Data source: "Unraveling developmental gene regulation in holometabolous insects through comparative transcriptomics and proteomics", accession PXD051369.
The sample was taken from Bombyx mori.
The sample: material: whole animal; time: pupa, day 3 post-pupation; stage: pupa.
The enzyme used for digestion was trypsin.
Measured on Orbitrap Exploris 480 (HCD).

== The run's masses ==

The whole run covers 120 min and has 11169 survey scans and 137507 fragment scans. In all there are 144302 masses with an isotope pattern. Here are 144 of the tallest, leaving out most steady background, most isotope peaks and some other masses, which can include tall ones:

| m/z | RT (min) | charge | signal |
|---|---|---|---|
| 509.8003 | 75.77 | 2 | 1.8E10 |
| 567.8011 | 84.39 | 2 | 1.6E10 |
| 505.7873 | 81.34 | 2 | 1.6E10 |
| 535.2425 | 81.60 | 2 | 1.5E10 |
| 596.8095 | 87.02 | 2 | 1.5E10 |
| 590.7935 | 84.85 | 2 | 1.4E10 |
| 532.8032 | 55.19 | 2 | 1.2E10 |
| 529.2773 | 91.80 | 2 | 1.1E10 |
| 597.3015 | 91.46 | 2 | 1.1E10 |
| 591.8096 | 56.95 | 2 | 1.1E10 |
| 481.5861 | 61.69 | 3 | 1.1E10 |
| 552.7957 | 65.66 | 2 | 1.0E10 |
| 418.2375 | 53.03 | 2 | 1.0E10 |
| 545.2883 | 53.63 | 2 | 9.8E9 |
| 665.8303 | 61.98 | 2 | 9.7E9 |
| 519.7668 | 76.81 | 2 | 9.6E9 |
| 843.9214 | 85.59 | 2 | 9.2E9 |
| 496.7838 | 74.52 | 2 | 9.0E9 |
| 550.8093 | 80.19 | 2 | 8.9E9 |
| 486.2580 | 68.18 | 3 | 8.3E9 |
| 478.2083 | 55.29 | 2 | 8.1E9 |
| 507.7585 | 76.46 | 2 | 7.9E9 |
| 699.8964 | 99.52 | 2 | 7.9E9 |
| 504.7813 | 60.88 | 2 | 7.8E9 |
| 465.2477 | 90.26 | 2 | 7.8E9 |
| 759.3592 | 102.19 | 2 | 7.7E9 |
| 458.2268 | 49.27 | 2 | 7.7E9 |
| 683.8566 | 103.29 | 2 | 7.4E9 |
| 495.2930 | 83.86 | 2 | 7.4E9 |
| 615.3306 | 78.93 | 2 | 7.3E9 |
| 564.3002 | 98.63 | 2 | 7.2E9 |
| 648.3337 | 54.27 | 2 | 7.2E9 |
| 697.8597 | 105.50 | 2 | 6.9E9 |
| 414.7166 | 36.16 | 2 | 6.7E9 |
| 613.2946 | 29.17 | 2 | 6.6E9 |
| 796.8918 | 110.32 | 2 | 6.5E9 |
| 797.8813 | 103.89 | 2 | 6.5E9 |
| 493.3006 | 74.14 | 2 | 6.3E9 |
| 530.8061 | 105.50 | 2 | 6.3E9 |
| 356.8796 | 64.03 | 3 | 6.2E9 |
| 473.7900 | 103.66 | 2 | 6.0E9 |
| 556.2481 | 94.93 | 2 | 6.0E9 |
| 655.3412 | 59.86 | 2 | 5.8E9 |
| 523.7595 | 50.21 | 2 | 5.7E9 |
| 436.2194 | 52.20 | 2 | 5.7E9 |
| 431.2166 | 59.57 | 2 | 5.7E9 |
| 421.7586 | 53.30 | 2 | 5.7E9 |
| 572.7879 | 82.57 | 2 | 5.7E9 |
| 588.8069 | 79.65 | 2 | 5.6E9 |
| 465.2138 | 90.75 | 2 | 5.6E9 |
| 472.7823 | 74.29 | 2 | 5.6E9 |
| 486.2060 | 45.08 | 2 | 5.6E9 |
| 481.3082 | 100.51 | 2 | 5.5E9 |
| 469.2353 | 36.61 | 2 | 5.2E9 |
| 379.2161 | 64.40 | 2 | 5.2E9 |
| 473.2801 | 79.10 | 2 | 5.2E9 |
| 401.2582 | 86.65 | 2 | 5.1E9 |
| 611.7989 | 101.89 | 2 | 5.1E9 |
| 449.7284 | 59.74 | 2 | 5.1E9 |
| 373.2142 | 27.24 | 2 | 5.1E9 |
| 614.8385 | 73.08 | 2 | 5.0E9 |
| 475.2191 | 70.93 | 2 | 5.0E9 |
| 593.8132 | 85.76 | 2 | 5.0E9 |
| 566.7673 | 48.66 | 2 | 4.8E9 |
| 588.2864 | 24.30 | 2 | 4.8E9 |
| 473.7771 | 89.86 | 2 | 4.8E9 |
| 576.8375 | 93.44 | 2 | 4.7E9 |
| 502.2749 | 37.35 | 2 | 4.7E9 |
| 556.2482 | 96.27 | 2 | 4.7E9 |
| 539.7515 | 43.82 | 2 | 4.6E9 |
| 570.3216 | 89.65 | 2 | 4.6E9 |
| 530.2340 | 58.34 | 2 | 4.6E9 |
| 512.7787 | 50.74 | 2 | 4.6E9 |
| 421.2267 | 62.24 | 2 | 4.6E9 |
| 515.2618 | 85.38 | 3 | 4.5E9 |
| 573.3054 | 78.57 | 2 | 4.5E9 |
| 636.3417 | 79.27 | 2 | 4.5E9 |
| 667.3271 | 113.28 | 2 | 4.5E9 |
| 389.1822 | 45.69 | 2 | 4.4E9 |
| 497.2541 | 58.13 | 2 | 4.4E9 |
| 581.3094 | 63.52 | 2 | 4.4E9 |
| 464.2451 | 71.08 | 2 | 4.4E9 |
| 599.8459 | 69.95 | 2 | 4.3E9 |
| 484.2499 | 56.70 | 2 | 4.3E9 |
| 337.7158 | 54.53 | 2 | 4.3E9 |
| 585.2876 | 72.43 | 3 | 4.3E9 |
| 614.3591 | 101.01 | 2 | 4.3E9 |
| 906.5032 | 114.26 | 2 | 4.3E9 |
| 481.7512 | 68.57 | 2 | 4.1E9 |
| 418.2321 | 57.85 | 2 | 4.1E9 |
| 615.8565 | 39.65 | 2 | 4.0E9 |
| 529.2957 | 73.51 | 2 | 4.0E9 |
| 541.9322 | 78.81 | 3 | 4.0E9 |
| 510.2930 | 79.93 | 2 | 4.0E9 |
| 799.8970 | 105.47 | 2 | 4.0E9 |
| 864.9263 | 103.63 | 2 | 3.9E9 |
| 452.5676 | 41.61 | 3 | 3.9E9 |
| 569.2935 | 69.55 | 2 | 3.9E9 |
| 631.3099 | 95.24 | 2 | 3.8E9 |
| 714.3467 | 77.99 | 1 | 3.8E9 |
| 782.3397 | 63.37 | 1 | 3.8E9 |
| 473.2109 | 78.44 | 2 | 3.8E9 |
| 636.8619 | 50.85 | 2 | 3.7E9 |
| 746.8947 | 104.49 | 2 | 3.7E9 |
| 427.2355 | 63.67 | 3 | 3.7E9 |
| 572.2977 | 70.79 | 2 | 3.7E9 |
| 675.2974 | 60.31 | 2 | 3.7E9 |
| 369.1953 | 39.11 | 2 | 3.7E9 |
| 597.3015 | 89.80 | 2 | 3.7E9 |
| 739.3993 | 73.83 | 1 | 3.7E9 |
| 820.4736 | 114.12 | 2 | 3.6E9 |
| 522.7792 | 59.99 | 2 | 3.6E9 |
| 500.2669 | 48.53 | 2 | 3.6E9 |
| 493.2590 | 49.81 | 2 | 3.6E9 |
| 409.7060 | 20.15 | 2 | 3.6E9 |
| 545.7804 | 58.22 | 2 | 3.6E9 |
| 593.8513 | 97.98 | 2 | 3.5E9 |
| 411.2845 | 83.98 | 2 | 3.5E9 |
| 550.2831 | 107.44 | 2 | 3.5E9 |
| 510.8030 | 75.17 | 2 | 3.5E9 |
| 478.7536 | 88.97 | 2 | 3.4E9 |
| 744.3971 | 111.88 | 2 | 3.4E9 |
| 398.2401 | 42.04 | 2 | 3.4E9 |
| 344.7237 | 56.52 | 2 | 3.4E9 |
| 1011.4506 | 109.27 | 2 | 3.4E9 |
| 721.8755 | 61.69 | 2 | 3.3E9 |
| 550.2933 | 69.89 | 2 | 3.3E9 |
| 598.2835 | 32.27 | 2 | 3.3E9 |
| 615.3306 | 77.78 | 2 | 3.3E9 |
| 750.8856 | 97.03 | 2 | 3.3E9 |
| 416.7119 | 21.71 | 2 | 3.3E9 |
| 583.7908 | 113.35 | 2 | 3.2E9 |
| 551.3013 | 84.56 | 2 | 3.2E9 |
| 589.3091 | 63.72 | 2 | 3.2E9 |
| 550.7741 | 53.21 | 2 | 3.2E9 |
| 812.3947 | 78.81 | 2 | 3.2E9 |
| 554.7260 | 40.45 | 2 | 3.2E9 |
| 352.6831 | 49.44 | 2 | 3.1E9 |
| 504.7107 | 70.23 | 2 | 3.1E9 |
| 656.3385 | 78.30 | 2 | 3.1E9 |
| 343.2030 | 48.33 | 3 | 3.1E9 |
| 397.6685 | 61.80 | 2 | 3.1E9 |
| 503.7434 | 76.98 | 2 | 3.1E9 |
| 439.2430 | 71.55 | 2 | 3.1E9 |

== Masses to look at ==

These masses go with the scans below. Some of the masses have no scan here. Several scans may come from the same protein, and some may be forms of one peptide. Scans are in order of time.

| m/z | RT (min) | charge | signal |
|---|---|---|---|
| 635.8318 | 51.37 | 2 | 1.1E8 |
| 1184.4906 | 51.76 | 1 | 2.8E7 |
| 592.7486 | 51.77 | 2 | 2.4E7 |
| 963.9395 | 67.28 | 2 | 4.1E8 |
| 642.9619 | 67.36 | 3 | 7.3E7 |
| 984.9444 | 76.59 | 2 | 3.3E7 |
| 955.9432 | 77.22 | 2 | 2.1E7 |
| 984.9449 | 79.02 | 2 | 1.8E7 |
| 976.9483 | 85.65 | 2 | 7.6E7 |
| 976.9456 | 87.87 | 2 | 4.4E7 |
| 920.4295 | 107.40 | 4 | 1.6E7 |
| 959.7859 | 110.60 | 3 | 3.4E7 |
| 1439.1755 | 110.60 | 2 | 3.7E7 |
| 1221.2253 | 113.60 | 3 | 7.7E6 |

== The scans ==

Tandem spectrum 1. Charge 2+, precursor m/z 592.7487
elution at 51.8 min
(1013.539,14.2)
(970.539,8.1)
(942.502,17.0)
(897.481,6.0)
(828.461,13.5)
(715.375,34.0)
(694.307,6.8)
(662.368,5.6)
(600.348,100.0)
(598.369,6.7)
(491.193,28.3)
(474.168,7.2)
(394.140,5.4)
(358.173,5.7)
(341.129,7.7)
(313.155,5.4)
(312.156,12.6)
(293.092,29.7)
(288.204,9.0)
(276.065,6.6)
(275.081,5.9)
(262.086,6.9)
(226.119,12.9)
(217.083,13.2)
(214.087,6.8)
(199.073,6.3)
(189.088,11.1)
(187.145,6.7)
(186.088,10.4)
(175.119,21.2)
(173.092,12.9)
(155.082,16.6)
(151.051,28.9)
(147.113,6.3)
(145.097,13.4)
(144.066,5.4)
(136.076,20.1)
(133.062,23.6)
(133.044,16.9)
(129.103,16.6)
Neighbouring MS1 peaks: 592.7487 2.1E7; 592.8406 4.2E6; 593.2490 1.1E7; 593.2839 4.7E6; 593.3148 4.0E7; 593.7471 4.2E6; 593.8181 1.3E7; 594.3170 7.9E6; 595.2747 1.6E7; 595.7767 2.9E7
Fragment annotation: Imm-C(cam) 133.04 | y1 133.06 | Imm-Y 136.08 | a2 189.09 | b2-H2O 199.07 | b2 217.08 | y2-H2O 275.08 | y2-NH3 276.07 | y2 293.09 | b3-H2O 312.16 | y3 394.14 | y4-NH3 474.17 | y4 491.19 | b6 694.31
Sequences that fit:
1. DTLSNYPTC[Carbamidomethyl]N (high, 99%)
Protein: Transferrin (692564, O97158)

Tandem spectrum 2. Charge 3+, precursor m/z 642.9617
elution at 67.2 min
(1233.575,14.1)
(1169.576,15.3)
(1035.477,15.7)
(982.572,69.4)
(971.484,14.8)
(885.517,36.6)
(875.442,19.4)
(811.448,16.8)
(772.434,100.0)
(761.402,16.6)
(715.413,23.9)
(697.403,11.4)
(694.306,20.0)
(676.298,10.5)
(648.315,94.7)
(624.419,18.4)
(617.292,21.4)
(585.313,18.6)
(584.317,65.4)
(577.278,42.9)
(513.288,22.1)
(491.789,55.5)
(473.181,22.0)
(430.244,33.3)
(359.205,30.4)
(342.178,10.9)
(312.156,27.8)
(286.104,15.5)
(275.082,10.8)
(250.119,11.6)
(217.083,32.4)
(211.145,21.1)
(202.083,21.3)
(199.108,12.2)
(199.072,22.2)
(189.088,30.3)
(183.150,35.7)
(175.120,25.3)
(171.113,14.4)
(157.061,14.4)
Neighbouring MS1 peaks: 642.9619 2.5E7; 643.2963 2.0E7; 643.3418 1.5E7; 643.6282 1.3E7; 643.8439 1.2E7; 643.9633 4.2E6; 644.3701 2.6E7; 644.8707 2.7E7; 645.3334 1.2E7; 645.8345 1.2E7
Against scan 1, the neutral mass is about 742.38 Da heavier. Shared peaks include scan 1's b2 and b6. Moved by the same mass: that scan's y1 to 875.44 (y8 here), y2 to 1035.48 (y9 here), y4 to 1233.58 (y11 here).
Fragment annotation: internal PT-CO 171.11 | y1 175.12 | a2 189.09 | b2-H2O 199.07 | internal PT 199.11 | internal SN 202.08 | b2 217.08 | internal C[Carbamidomethyl]N 275.08 | b3-H2O 312.16 | y3-NH3 342.18 | y3 359.21 | y4 430.24 | internal PTC[Carbamidomethyl]N 473.18 | y5 577.28 | y6-CH4SO 584.32 | y11^2+ 617.29 | y6 648.32 | b6-H2O 676.30 | b6 694.31 | y7-CH4SO 697.40 | y7 761.40 | y8-CH4SO 811.45 | y8 875.44 | y9 1035.48 | y11-CH4SO 1169.58 | y11 1233.58
Sequences that fit:
1. DTLSNYPTC[Carbamidomethyl]NIAM[Oxidation]APSR (high, 99%)
Protein: Transferrin (692564, O97158)
Further peaks fit a co-eluting peptide: SSEPLGGAELAVR (2+), giving y7 715.41 | y8 772.43 | y9 885.52 | y10 982.57

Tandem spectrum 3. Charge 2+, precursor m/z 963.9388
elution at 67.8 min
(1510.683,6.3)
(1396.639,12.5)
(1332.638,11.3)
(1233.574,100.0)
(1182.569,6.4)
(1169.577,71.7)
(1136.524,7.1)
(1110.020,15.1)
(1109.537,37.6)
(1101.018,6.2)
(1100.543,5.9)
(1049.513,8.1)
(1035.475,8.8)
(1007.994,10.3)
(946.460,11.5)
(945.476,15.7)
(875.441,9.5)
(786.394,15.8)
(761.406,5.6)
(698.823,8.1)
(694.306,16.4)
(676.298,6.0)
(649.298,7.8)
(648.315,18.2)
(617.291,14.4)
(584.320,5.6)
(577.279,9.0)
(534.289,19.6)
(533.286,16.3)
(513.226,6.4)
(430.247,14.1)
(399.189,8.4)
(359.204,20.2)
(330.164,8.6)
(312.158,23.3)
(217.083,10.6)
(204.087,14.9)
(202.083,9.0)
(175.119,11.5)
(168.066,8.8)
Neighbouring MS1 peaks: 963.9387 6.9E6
Same neutral mass as scan 2, at another charge. Recurring here: scan 2's y4, y5, y6, y7, y8, y9, y11 and y11^2+.
Fragment annotation: y1 175.12 | internal SN 202.08 | b2 217.08 | b3-H2O 312.16 | b3 330.16 | y3 359.20 | b4-H2O 399.19 | y4 430.25 | y5 577.28 | y6-CH4SO 584.32 | y11^2+ 617.29 | y6 648.32 | b6-H2O 676.30 | b6 694.31 | y12^2+ 698.82 | y7 761.41 | y8 875.44 | y9 1035.48 | y10 1136.52 | y11-CH4SO 1169.58 | y11 1233.57 | y12-CH4SO 1332.64 | y12 1396.64 | y13 1510.68
Sequences that fit:
1. DTLSNYPTC[Carbamidomethyl]NIAM[Oxidation]APSR (high, 99%)
Protein: Transferrin (692564, O97158)

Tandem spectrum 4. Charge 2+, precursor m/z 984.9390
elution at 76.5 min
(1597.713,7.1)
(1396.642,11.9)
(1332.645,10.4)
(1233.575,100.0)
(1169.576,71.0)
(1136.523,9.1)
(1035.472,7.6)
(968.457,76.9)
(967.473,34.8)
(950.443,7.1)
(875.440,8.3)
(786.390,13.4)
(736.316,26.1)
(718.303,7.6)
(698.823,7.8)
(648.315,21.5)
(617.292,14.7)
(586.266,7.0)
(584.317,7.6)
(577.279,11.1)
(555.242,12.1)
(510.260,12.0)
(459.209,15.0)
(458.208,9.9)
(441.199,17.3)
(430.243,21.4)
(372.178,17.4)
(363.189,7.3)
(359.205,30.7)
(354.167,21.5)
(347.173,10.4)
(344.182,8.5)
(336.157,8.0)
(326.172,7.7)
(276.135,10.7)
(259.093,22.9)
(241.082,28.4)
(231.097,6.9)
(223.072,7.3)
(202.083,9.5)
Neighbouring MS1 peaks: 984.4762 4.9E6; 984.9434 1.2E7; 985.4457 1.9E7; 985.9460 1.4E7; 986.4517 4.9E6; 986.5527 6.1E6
Against scan 2, the neutral mass is about 42.00 Da heavier. The peaks in common include scan 2's y3, y4, y5, y6, y8, y9, y11 and y11^2+. Shifted by that mass: that scan's b6 to 736.32.
Fragment annotation: internal SN 202.08 | a2 231.10 | b2-H2O 241.08 | b2 259.09 | a3 344.18 | b3-H2O 354.17 | y3 359.21 | b3 372.18 | y4 430.24 | b4-H2O 441.20 | b4 459.21 | b5-H2O 555.24 | y5 577.28 | y6-CH4SO 584.32 | internal PTC[Carbamidomethyl]NI 586.27 | y11^2+ 617.29 | y6 648.32 | y12^2+ 698.82 | b6-H2O 718.30 | b6 736.32 | y8 875.44 | y9 1035.47 | y10 1136.52 | y11-CH4SO 1169.58 | y11 1233.58 | y12-CH4SO 1332.65 | y12 1396.64 | y14 1597.71
Sequences that fit:
1. [Acetyl]-DTLSNYPTC[Carbamidomethyl]NIAM[Oxidation]APSR (fairly high, 85%)
2. anything else (very low, 15%)
Protein: Transferrin (692564, O97158)

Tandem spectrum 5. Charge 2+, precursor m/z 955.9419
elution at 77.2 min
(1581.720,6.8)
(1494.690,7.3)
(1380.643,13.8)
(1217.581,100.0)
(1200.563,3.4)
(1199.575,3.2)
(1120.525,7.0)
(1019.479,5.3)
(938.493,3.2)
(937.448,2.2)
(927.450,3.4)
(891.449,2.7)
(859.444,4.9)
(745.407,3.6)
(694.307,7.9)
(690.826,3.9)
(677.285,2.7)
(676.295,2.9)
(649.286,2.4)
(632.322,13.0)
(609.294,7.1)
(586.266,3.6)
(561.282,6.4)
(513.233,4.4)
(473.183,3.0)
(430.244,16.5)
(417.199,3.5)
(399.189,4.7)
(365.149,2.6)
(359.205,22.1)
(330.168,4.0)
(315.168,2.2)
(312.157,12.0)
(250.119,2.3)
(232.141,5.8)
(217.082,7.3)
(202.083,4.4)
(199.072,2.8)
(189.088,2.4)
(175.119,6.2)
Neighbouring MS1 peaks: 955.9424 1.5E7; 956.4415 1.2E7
Against scan 3, the neutral mass is about 15.99 Da lighter. Shared peaks include scan 3's b2, b3, b6, y1, y3 and y4. Moved by the same mass: that scan's y5 to 561.28, y6 to 632.32, y7 to 745.41, y8 to 859.44, y9 to 1019.48.
Fragment annotation: y1 175.12 | a2 189.09 | b2-H2O 199.07 | internal SN 202.08 | b2 217.08 | b3-H2O 312.16 | internal LSN 315.17 | b3 330.17 | y3 359.21 | internal SNY 365.15 | b4-H2O 399.19 | b4 417.20 | y4 430.24 | internal PTC[Carbamidomethyl]N 473.18 | b5-H2O 513.23 | y5 561.28 | internal PTC[Carbamidomethyl]NI 586.27 | y11^2+ 609.29 | y6 632.32 | b6-H2O 676.30 | b6-NH3 677.29 | y12^2+ 690.83 | b6 694.31 | y7 745.41 | y8 859.44 | y9 1019.48 | y10 1120.53 | y11-H2O 1199.58 | y11-NH3 1200.56 | y11 1217.58 | y12 1380.64 | y13 1494.69 | y14 1581.72
Sequences that fit:
1. DTLSNYPTC[Carbamidomethyl]NIAMAPSR (high, 99%)
Protein: Transferrin (692564, O97158)

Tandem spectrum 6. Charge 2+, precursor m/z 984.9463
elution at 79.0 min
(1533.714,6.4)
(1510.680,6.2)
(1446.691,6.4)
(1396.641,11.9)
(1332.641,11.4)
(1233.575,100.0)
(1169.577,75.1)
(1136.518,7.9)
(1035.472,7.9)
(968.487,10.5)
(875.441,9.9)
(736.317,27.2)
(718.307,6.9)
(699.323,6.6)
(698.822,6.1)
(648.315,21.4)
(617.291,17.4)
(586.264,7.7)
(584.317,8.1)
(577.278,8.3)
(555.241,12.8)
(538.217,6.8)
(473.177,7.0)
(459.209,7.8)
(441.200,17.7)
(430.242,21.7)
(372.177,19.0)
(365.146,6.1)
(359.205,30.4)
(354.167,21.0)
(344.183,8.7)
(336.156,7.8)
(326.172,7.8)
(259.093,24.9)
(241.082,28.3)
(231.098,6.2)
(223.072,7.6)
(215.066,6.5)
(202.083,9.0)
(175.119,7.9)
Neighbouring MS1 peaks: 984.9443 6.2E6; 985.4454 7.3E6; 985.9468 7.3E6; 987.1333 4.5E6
Same precursor as scan 4, but 2 min later. Recurring here: that scan's y6, y8, y9, y10, y11, y11^2+, y12 and y12^2+.
Fragment annotation: y1 175.12 | internal SN 202.08 | a2 231.10 | b2-H2O 241.08 | b2 259.09 | a3 344.18 | b3-H2O 354.17 | y3 359.21 | internal SNY 365.15 | b3 372.18 | y4 430.24 | b4-H2O 441.20 | b4 459.21 | b5-H2O 555.24 | y5 577.28 | y6-CH4SO 584.32 | internal PTC[Carbamidomethyl]NI 586.26 | y11^2+ 617.29 | y6 648.32 | y12^2+ 698.82 | y12^2+ isotope 699.32 | b6-H2O 718.31 | b6 736.32 | y8 875.44 | y9 1035.47 | y10 1136.52 | y11-CH4SO 1169.58 | y11 1233.58 | y12-CH4SO 1332.64 | y12 1396.64 | y13-CH4SO 1446.69 | y13 1510.68 | y14-CH4SO 1533.71
Sequences that fit:
1. [Acetyl]-DTLSNYPTC[Carbamidomethyl]NIAM[Oxidation]APSR (medium, 80%)
2. anything else (very low, 20%)
Protein: Transferrin (692564, O97158), if the peptide is right

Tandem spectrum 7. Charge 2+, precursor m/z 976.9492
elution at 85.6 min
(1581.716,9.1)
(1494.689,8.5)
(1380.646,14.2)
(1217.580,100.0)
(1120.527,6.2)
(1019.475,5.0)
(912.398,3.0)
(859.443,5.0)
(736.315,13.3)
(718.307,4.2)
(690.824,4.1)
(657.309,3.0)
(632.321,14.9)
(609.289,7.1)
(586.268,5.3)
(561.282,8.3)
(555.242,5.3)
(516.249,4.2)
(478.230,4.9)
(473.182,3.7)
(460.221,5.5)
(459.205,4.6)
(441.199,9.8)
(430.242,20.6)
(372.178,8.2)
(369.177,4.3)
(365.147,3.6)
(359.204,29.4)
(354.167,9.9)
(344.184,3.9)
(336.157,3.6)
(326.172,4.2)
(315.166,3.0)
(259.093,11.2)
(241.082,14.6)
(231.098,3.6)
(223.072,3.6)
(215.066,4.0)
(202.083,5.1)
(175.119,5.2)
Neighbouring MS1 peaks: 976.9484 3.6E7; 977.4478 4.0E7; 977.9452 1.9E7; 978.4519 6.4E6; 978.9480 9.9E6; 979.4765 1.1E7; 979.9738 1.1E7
Against scan 4, the neutral mass is about 15.98 Da lighter. Shared peaks include scan 4's b2, b3, b4, b6, y3 and y4. Moved by the same mass: scan 4's y6 to 632.32, y8 to 859.44, y9 to 1019.48, y10 to 1120.53, y11 to 1217.58.
Fragment annotation: y1 175.12 | internal SN 202.08 | a2 231.10 | b2-H2O 241.08 | b2 259.09 | internal LSN 315.17 | a3 344.18 | b3-H2O 354.17 | y3 359.20 | internal SNY 365.15 | b3 372.18 | y4 430.24 | b4-H2O 441.20 | b4 459.21 | internal PTC[Carbamidomethyl]N 473.18 | internal LSNY 478.23 | b5-H2O 555.24 | y5 561.28 | internal PTC[Carbamidomethyl]NI 586.27 | y11^2+ 609.29 | y6 632.32 | internal PTC[Carbamidomethyl]NIA 657.31 | y12^2+ 690.82 | b6-H2O 718.31 | b6 736.32 | y8 859.44 | y9 1019.48 | y10 1120.53 | y11 1217.58 | y12 1380.65 | y13 1494.69 | y14 1581.72
Sequences that fit:
1. [Acetyl]-DTLSNYPTC[Carbamidomethyl]NIAMAPSR (medium, 75%)
2. anything else (very low, 25%)
Protein: Transferrin (692564, O97158), if the peptide is right

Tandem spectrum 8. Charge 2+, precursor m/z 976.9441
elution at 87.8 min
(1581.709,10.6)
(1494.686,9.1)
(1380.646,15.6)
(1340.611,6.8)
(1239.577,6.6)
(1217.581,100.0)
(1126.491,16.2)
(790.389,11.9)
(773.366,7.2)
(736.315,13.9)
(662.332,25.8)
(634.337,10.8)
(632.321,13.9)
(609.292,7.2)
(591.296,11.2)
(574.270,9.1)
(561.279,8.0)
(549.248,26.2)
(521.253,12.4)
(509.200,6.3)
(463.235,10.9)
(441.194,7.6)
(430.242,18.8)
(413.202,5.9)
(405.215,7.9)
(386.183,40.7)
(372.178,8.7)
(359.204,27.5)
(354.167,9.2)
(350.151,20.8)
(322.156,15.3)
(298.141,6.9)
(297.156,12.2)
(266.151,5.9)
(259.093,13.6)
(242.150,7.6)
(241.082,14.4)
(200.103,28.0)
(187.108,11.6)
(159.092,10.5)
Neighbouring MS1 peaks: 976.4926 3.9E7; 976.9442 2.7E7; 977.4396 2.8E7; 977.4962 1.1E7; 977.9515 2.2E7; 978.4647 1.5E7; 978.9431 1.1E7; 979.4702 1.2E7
Compared with scan 4, this peptide measures about 15.99 Da lighter. Shared peaks include scan 4's b2, b3, b6, y3 and y4. Shifted by that mass, divided by the ion's charge: that scan's y5 to 561.28, y6 to 632.32, y11 to 1217.58, y11^2+ to 609.29, y12 to 1380.65.
Fragment annotation: b2-H2O 241.08 | b2 259.09 | b3-H2O 354.17 | y3 359.20 | b3 372.18 | y4 430.24 | b4-H2O 441.19 | y5 561.28 | y11^2+ 609.29 | y6 632.32 | b6 736.32 | y11 1217.58 | y12 1380.65 | y13 1494.69 | y14 1581.71
Sequences that fit:
1. [Acetyl]-DTLSNYPTC[Carbamidomethyl]NIAMAPSR (medium, 80%)
2. anything else (very low, 20%)
Protein: Transferrin (692564, O97158), if the peptide is right

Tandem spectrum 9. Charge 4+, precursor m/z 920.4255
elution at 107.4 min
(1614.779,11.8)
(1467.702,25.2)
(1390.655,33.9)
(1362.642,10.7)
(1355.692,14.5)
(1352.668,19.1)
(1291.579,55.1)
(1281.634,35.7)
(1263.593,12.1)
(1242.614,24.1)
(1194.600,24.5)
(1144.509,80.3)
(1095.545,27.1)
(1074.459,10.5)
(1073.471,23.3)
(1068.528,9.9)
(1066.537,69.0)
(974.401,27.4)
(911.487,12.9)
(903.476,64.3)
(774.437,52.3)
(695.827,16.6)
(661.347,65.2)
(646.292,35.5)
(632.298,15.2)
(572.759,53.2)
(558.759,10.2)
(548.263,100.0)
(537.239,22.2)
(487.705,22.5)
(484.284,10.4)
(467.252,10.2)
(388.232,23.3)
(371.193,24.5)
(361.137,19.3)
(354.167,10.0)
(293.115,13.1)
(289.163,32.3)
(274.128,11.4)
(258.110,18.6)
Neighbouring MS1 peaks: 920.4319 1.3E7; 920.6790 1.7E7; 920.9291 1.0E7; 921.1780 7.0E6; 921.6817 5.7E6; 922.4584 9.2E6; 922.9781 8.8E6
Fragment annotation: internal QE 258.11 | y2 289.16 | internal YE 293.12 | internal SSAD 361.14 | internal LQE 371.19 | y3 388.23 | b8^2+ 487.71 | b9^2+ 537.24 | y4 548.26 | b10^2+ 572.76 | b11^2+ 646.29 | y5 661.35 | b12^2+ 695.83 | y6 774.44 | y7 903.48 | b8 974.40 | y8 1066.54 | b9 1073.47 | b10 1144.51 | y9 1194.60 | y10 1281.63 | b11 1291.58 | y11 1352.67 | b12 1390.66 | y12 1467.70
Sequences that fit:
1. C[Carbamidomethyl]LQEDRGDVAFVSSADLSNFDASQYELLC[Carbamidomethyl]VNR (high, 99%)
Protein: Transferrin (692564, O97158)

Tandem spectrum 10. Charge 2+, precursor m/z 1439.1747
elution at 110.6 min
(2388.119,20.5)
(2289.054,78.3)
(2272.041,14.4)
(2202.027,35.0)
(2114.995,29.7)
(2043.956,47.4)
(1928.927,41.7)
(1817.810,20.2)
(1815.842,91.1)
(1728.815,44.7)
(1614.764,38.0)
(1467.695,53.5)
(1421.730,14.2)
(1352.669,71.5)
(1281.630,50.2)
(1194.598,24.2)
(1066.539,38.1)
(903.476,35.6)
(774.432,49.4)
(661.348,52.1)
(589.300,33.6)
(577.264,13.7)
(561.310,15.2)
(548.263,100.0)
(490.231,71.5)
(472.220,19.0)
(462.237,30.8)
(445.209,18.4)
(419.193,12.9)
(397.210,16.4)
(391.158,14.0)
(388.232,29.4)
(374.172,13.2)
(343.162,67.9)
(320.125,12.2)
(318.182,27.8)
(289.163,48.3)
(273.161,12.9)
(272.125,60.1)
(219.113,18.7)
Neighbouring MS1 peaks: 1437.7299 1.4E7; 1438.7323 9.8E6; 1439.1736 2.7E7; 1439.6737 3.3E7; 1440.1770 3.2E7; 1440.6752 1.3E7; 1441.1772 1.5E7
Relative to scan 9, this peptide measures about 801.34 Da lighter. The peaks in common include that scan's y5, y6, y7, y8, y9, y10, y11 and y12. Shifted by that mass: that scan's b9 to 272.13 (b3 here), b10 to 343.16 (b4 here), b11 to 490.23 (b5 here).
Fragment annotation: internal AF 219.11 | b3 272.13 | y2 289.16 | internal VAF 318.18 | b4 343.16 | y3 388.23 | a5 462.24 | b5-H2O 472.22 | b5 490.23 | y4 548.26 | b6 589.30 | y5 661.35 | y6 774.43 | y7 903.48 | y8 1066.54 | y9 1194.60 | y10 1281.63 | y11 1352.67 | y12 1467.70 | y13 1614.76 | y14 1728.82 | y15 1815.84 | y16 1928.93 | y17 2043.96 | y18 2115.00 | y19 2202.03 | y20-NH3 2272.04 | y20 2289.05 | y21 2388.12
Sequences that fit:
1. GDVAFVSSADLSNFDASQYELLC[Carbamidomethyl]VNR (high, 99%)
Protein: Transferrin (692564, O97158)

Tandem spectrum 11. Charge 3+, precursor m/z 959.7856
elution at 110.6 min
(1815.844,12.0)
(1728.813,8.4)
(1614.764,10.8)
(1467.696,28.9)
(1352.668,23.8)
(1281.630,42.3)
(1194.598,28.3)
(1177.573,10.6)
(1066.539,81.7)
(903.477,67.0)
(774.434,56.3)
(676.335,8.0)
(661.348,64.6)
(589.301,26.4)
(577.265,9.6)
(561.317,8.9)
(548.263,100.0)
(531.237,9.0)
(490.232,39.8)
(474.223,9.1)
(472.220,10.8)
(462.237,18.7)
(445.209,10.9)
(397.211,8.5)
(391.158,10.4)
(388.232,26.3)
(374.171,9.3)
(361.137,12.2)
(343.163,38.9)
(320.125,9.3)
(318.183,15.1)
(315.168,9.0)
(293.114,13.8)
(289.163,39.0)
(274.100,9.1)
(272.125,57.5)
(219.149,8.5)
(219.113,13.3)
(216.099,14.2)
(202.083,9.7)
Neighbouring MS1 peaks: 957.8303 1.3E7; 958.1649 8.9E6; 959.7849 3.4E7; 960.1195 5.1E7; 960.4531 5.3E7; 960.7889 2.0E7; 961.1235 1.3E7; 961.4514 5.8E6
Same neutral mass as scan 10, at another charge and at about the same time. Recurring here: scan 10's y8, y9, y10, y11, y12, y13, y14 and y15.
Fragment annotation: internal SN 202.08 | internal SQ 216.10 | internal AF 219.11 | b3 272.13 | y2 289.16 | internal YE 293.11 | a4 315.17 | internal VAF 318.18 | b4 343.16 | internal SSAD 361.14 | y3 388.23 | a5 462.24 | b5-H2O 472.22 | b5 490.23 | y4-NH3 531.24 | y4 548.26 | b6 589.30 | y5 661.35 | b7 676.34 | y6 774.43 | y7 903.48 | y8 1066.54 | y9-NH3 1177.57 | y9 1194.60 | y10 1281.63 | y11 1352.67 | y12 1467.70 | y13 1614.76 | y14 1728.81 | y15 1815.84
Sequences that fit:
1. GDVAFVSSADLSNFDASQYELLC[Carbamidomethyl]VNR (high, 99%)
Protein: Transferrin (692564, O97158)

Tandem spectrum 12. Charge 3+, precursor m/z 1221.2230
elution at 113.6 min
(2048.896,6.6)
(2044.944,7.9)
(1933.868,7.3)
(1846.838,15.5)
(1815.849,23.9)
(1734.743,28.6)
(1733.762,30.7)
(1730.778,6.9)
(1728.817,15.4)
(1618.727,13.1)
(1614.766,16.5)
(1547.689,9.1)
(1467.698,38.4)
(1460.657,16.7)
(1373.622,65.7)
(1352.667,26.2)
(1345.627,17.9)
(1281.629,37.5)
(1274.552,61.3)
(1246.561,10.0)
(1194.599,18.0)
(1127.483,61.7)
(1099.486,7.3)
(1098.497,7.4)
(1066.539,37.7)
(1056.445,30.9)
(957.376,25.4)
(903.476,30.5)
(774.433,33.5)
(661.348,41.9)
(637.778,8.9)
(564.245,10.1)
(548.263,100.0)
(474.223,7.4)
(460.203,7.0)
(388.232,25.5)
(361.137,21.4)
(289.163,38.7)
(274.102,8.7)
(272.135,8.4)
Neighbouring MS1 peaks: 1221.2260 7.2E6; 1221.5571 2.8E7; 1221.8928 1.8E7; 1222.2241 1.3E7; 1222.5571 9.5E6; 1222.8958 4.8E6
Against scan 9, this peptide measures about 17.03 Da lighter. Recurring here: scan 9's y5, y6, y7, y8, y9, y10, y11 and y12. Shifted by that mass, divided by the ion's charge: that scan's b8 to 957.38, b9 to 1056.45, b10 to 1127.48, b10^2+ to 564.25, b11 to 1274.55.
Fragment annotation: y2-NH3 272.14 | y2 289.16 | internal SSAD 361.14 | y3 388.23 | y4 548.26 | b10^2+ 564.25 | b11^2+ 637.78 | y5 661.35 | y6 774.43 | y7 903.48 | b8 957.38 | b9 1056.45 | y8 1066.54 | a10 1099.49 | b10 1127.48 | y9 1194.60 | a11 1246.56 | b11 1274.55 | y10 1281.63 | a12 1345.63 | y11 1352.67 | b12 1373.62 | b13 1460.66 | y12 1467.70 | b14 1547.69 | y13 1614.77 | b15 1618.73 | y14 1728.82 | b16 1733.76 | y15 1815.85 | b17 1846.84 | b18 1933.87
Sequences that fit:
1. C[Pyro-carbamidomethyl]LQEDRGDVAFVSSADLSNFDASQYELLC[Carbamidomethyl]VNR (medium, 65%)
2. anything else (very low, 35%)
Protein: Transferrin (692564, O97158), if the peptide is right

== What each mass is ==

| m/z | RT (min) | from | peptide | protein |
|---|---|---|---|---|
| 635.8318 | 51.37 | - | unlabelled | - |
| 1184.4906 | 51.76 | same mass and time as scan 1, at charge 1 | DTLSNYPTC[Carbamidomethyl]N | Transferrin (O97158) |
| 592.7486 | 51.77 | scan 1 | DTLSNYPTC[Carbamidomethyl]N | Transferrin (O97158) |
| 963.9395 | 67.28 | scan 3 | DTLSNYPTC[Carbamidomethyl]NIAM[Oxidation]APSR | Transferrin (O97158) |
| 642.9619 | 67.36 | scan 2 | DTLSNYPTC[Carbamidomethyl]NIAM[Oxidation]APSR | Transferrin (O97158) |
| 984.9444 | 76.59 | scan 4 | [Acetyl]-DTLSNYPTC[Carbamidomethyl]NIAM[Oxidation]APSR | Transferrin (O97158) |
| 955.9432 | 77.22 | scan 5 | DTLSNYPTC[Carbamidomethyl]NIAMAPSR | Transferrin (O97158) |
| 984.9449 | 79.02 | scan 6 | [Acetyl]-DTLSNYPTC[Carbamidomethyl]NIAM[Oxidation]APSR (uncertain) | Transferrin (O97158), if the peptide is right |
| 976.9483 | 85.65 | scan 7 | [Acetyl]-DTLSNYPTC[Carbamidomethyl]NIAMAPSR (uncertain) | Transferrin (O97158), if the peptide is right |
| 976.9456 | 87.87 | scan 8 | [Acetyl]-DTLSNYPTC[Carbamidomethyl]NIAMAPSR (uncertain) | Transferrin (O97158), if the peptide is right |
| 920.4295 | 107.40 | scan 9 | C[Carbamidomethyl]LQEDRGDVAFVSSADLSNFDASQYELLC[Carbamidomethyl]VNR | Transferrin (O97158) |
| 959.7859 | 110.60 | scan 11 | GDVAFVSSADLSNFDASQYELLC[Carbamidomethyl]VNR | Transferrin (O97158) |
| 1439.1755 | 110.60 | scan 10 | GDVAFVSSADLSNFDASQYELLC[Carbamidomethyl]VNR | Transferrin (O97158) |
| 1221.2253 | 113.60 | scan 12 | C[Pyro-carbamidomethyl]LQEDRGDVAFVSSADLSNFDASQYELLC[Carbamidomethyl]VNR (uncertain) | Transferrin (O97158), if the peptide is right |

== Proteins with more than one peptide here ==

- Scans 1, 2, 3, 4, 5, 9, 10 and 11: 4 peptides of Transferrin (692564, O97158). These scans cover residues 551-582 and 588-604 of its 681 residues. Scans 6, 7, 8 and 12 may belong here too.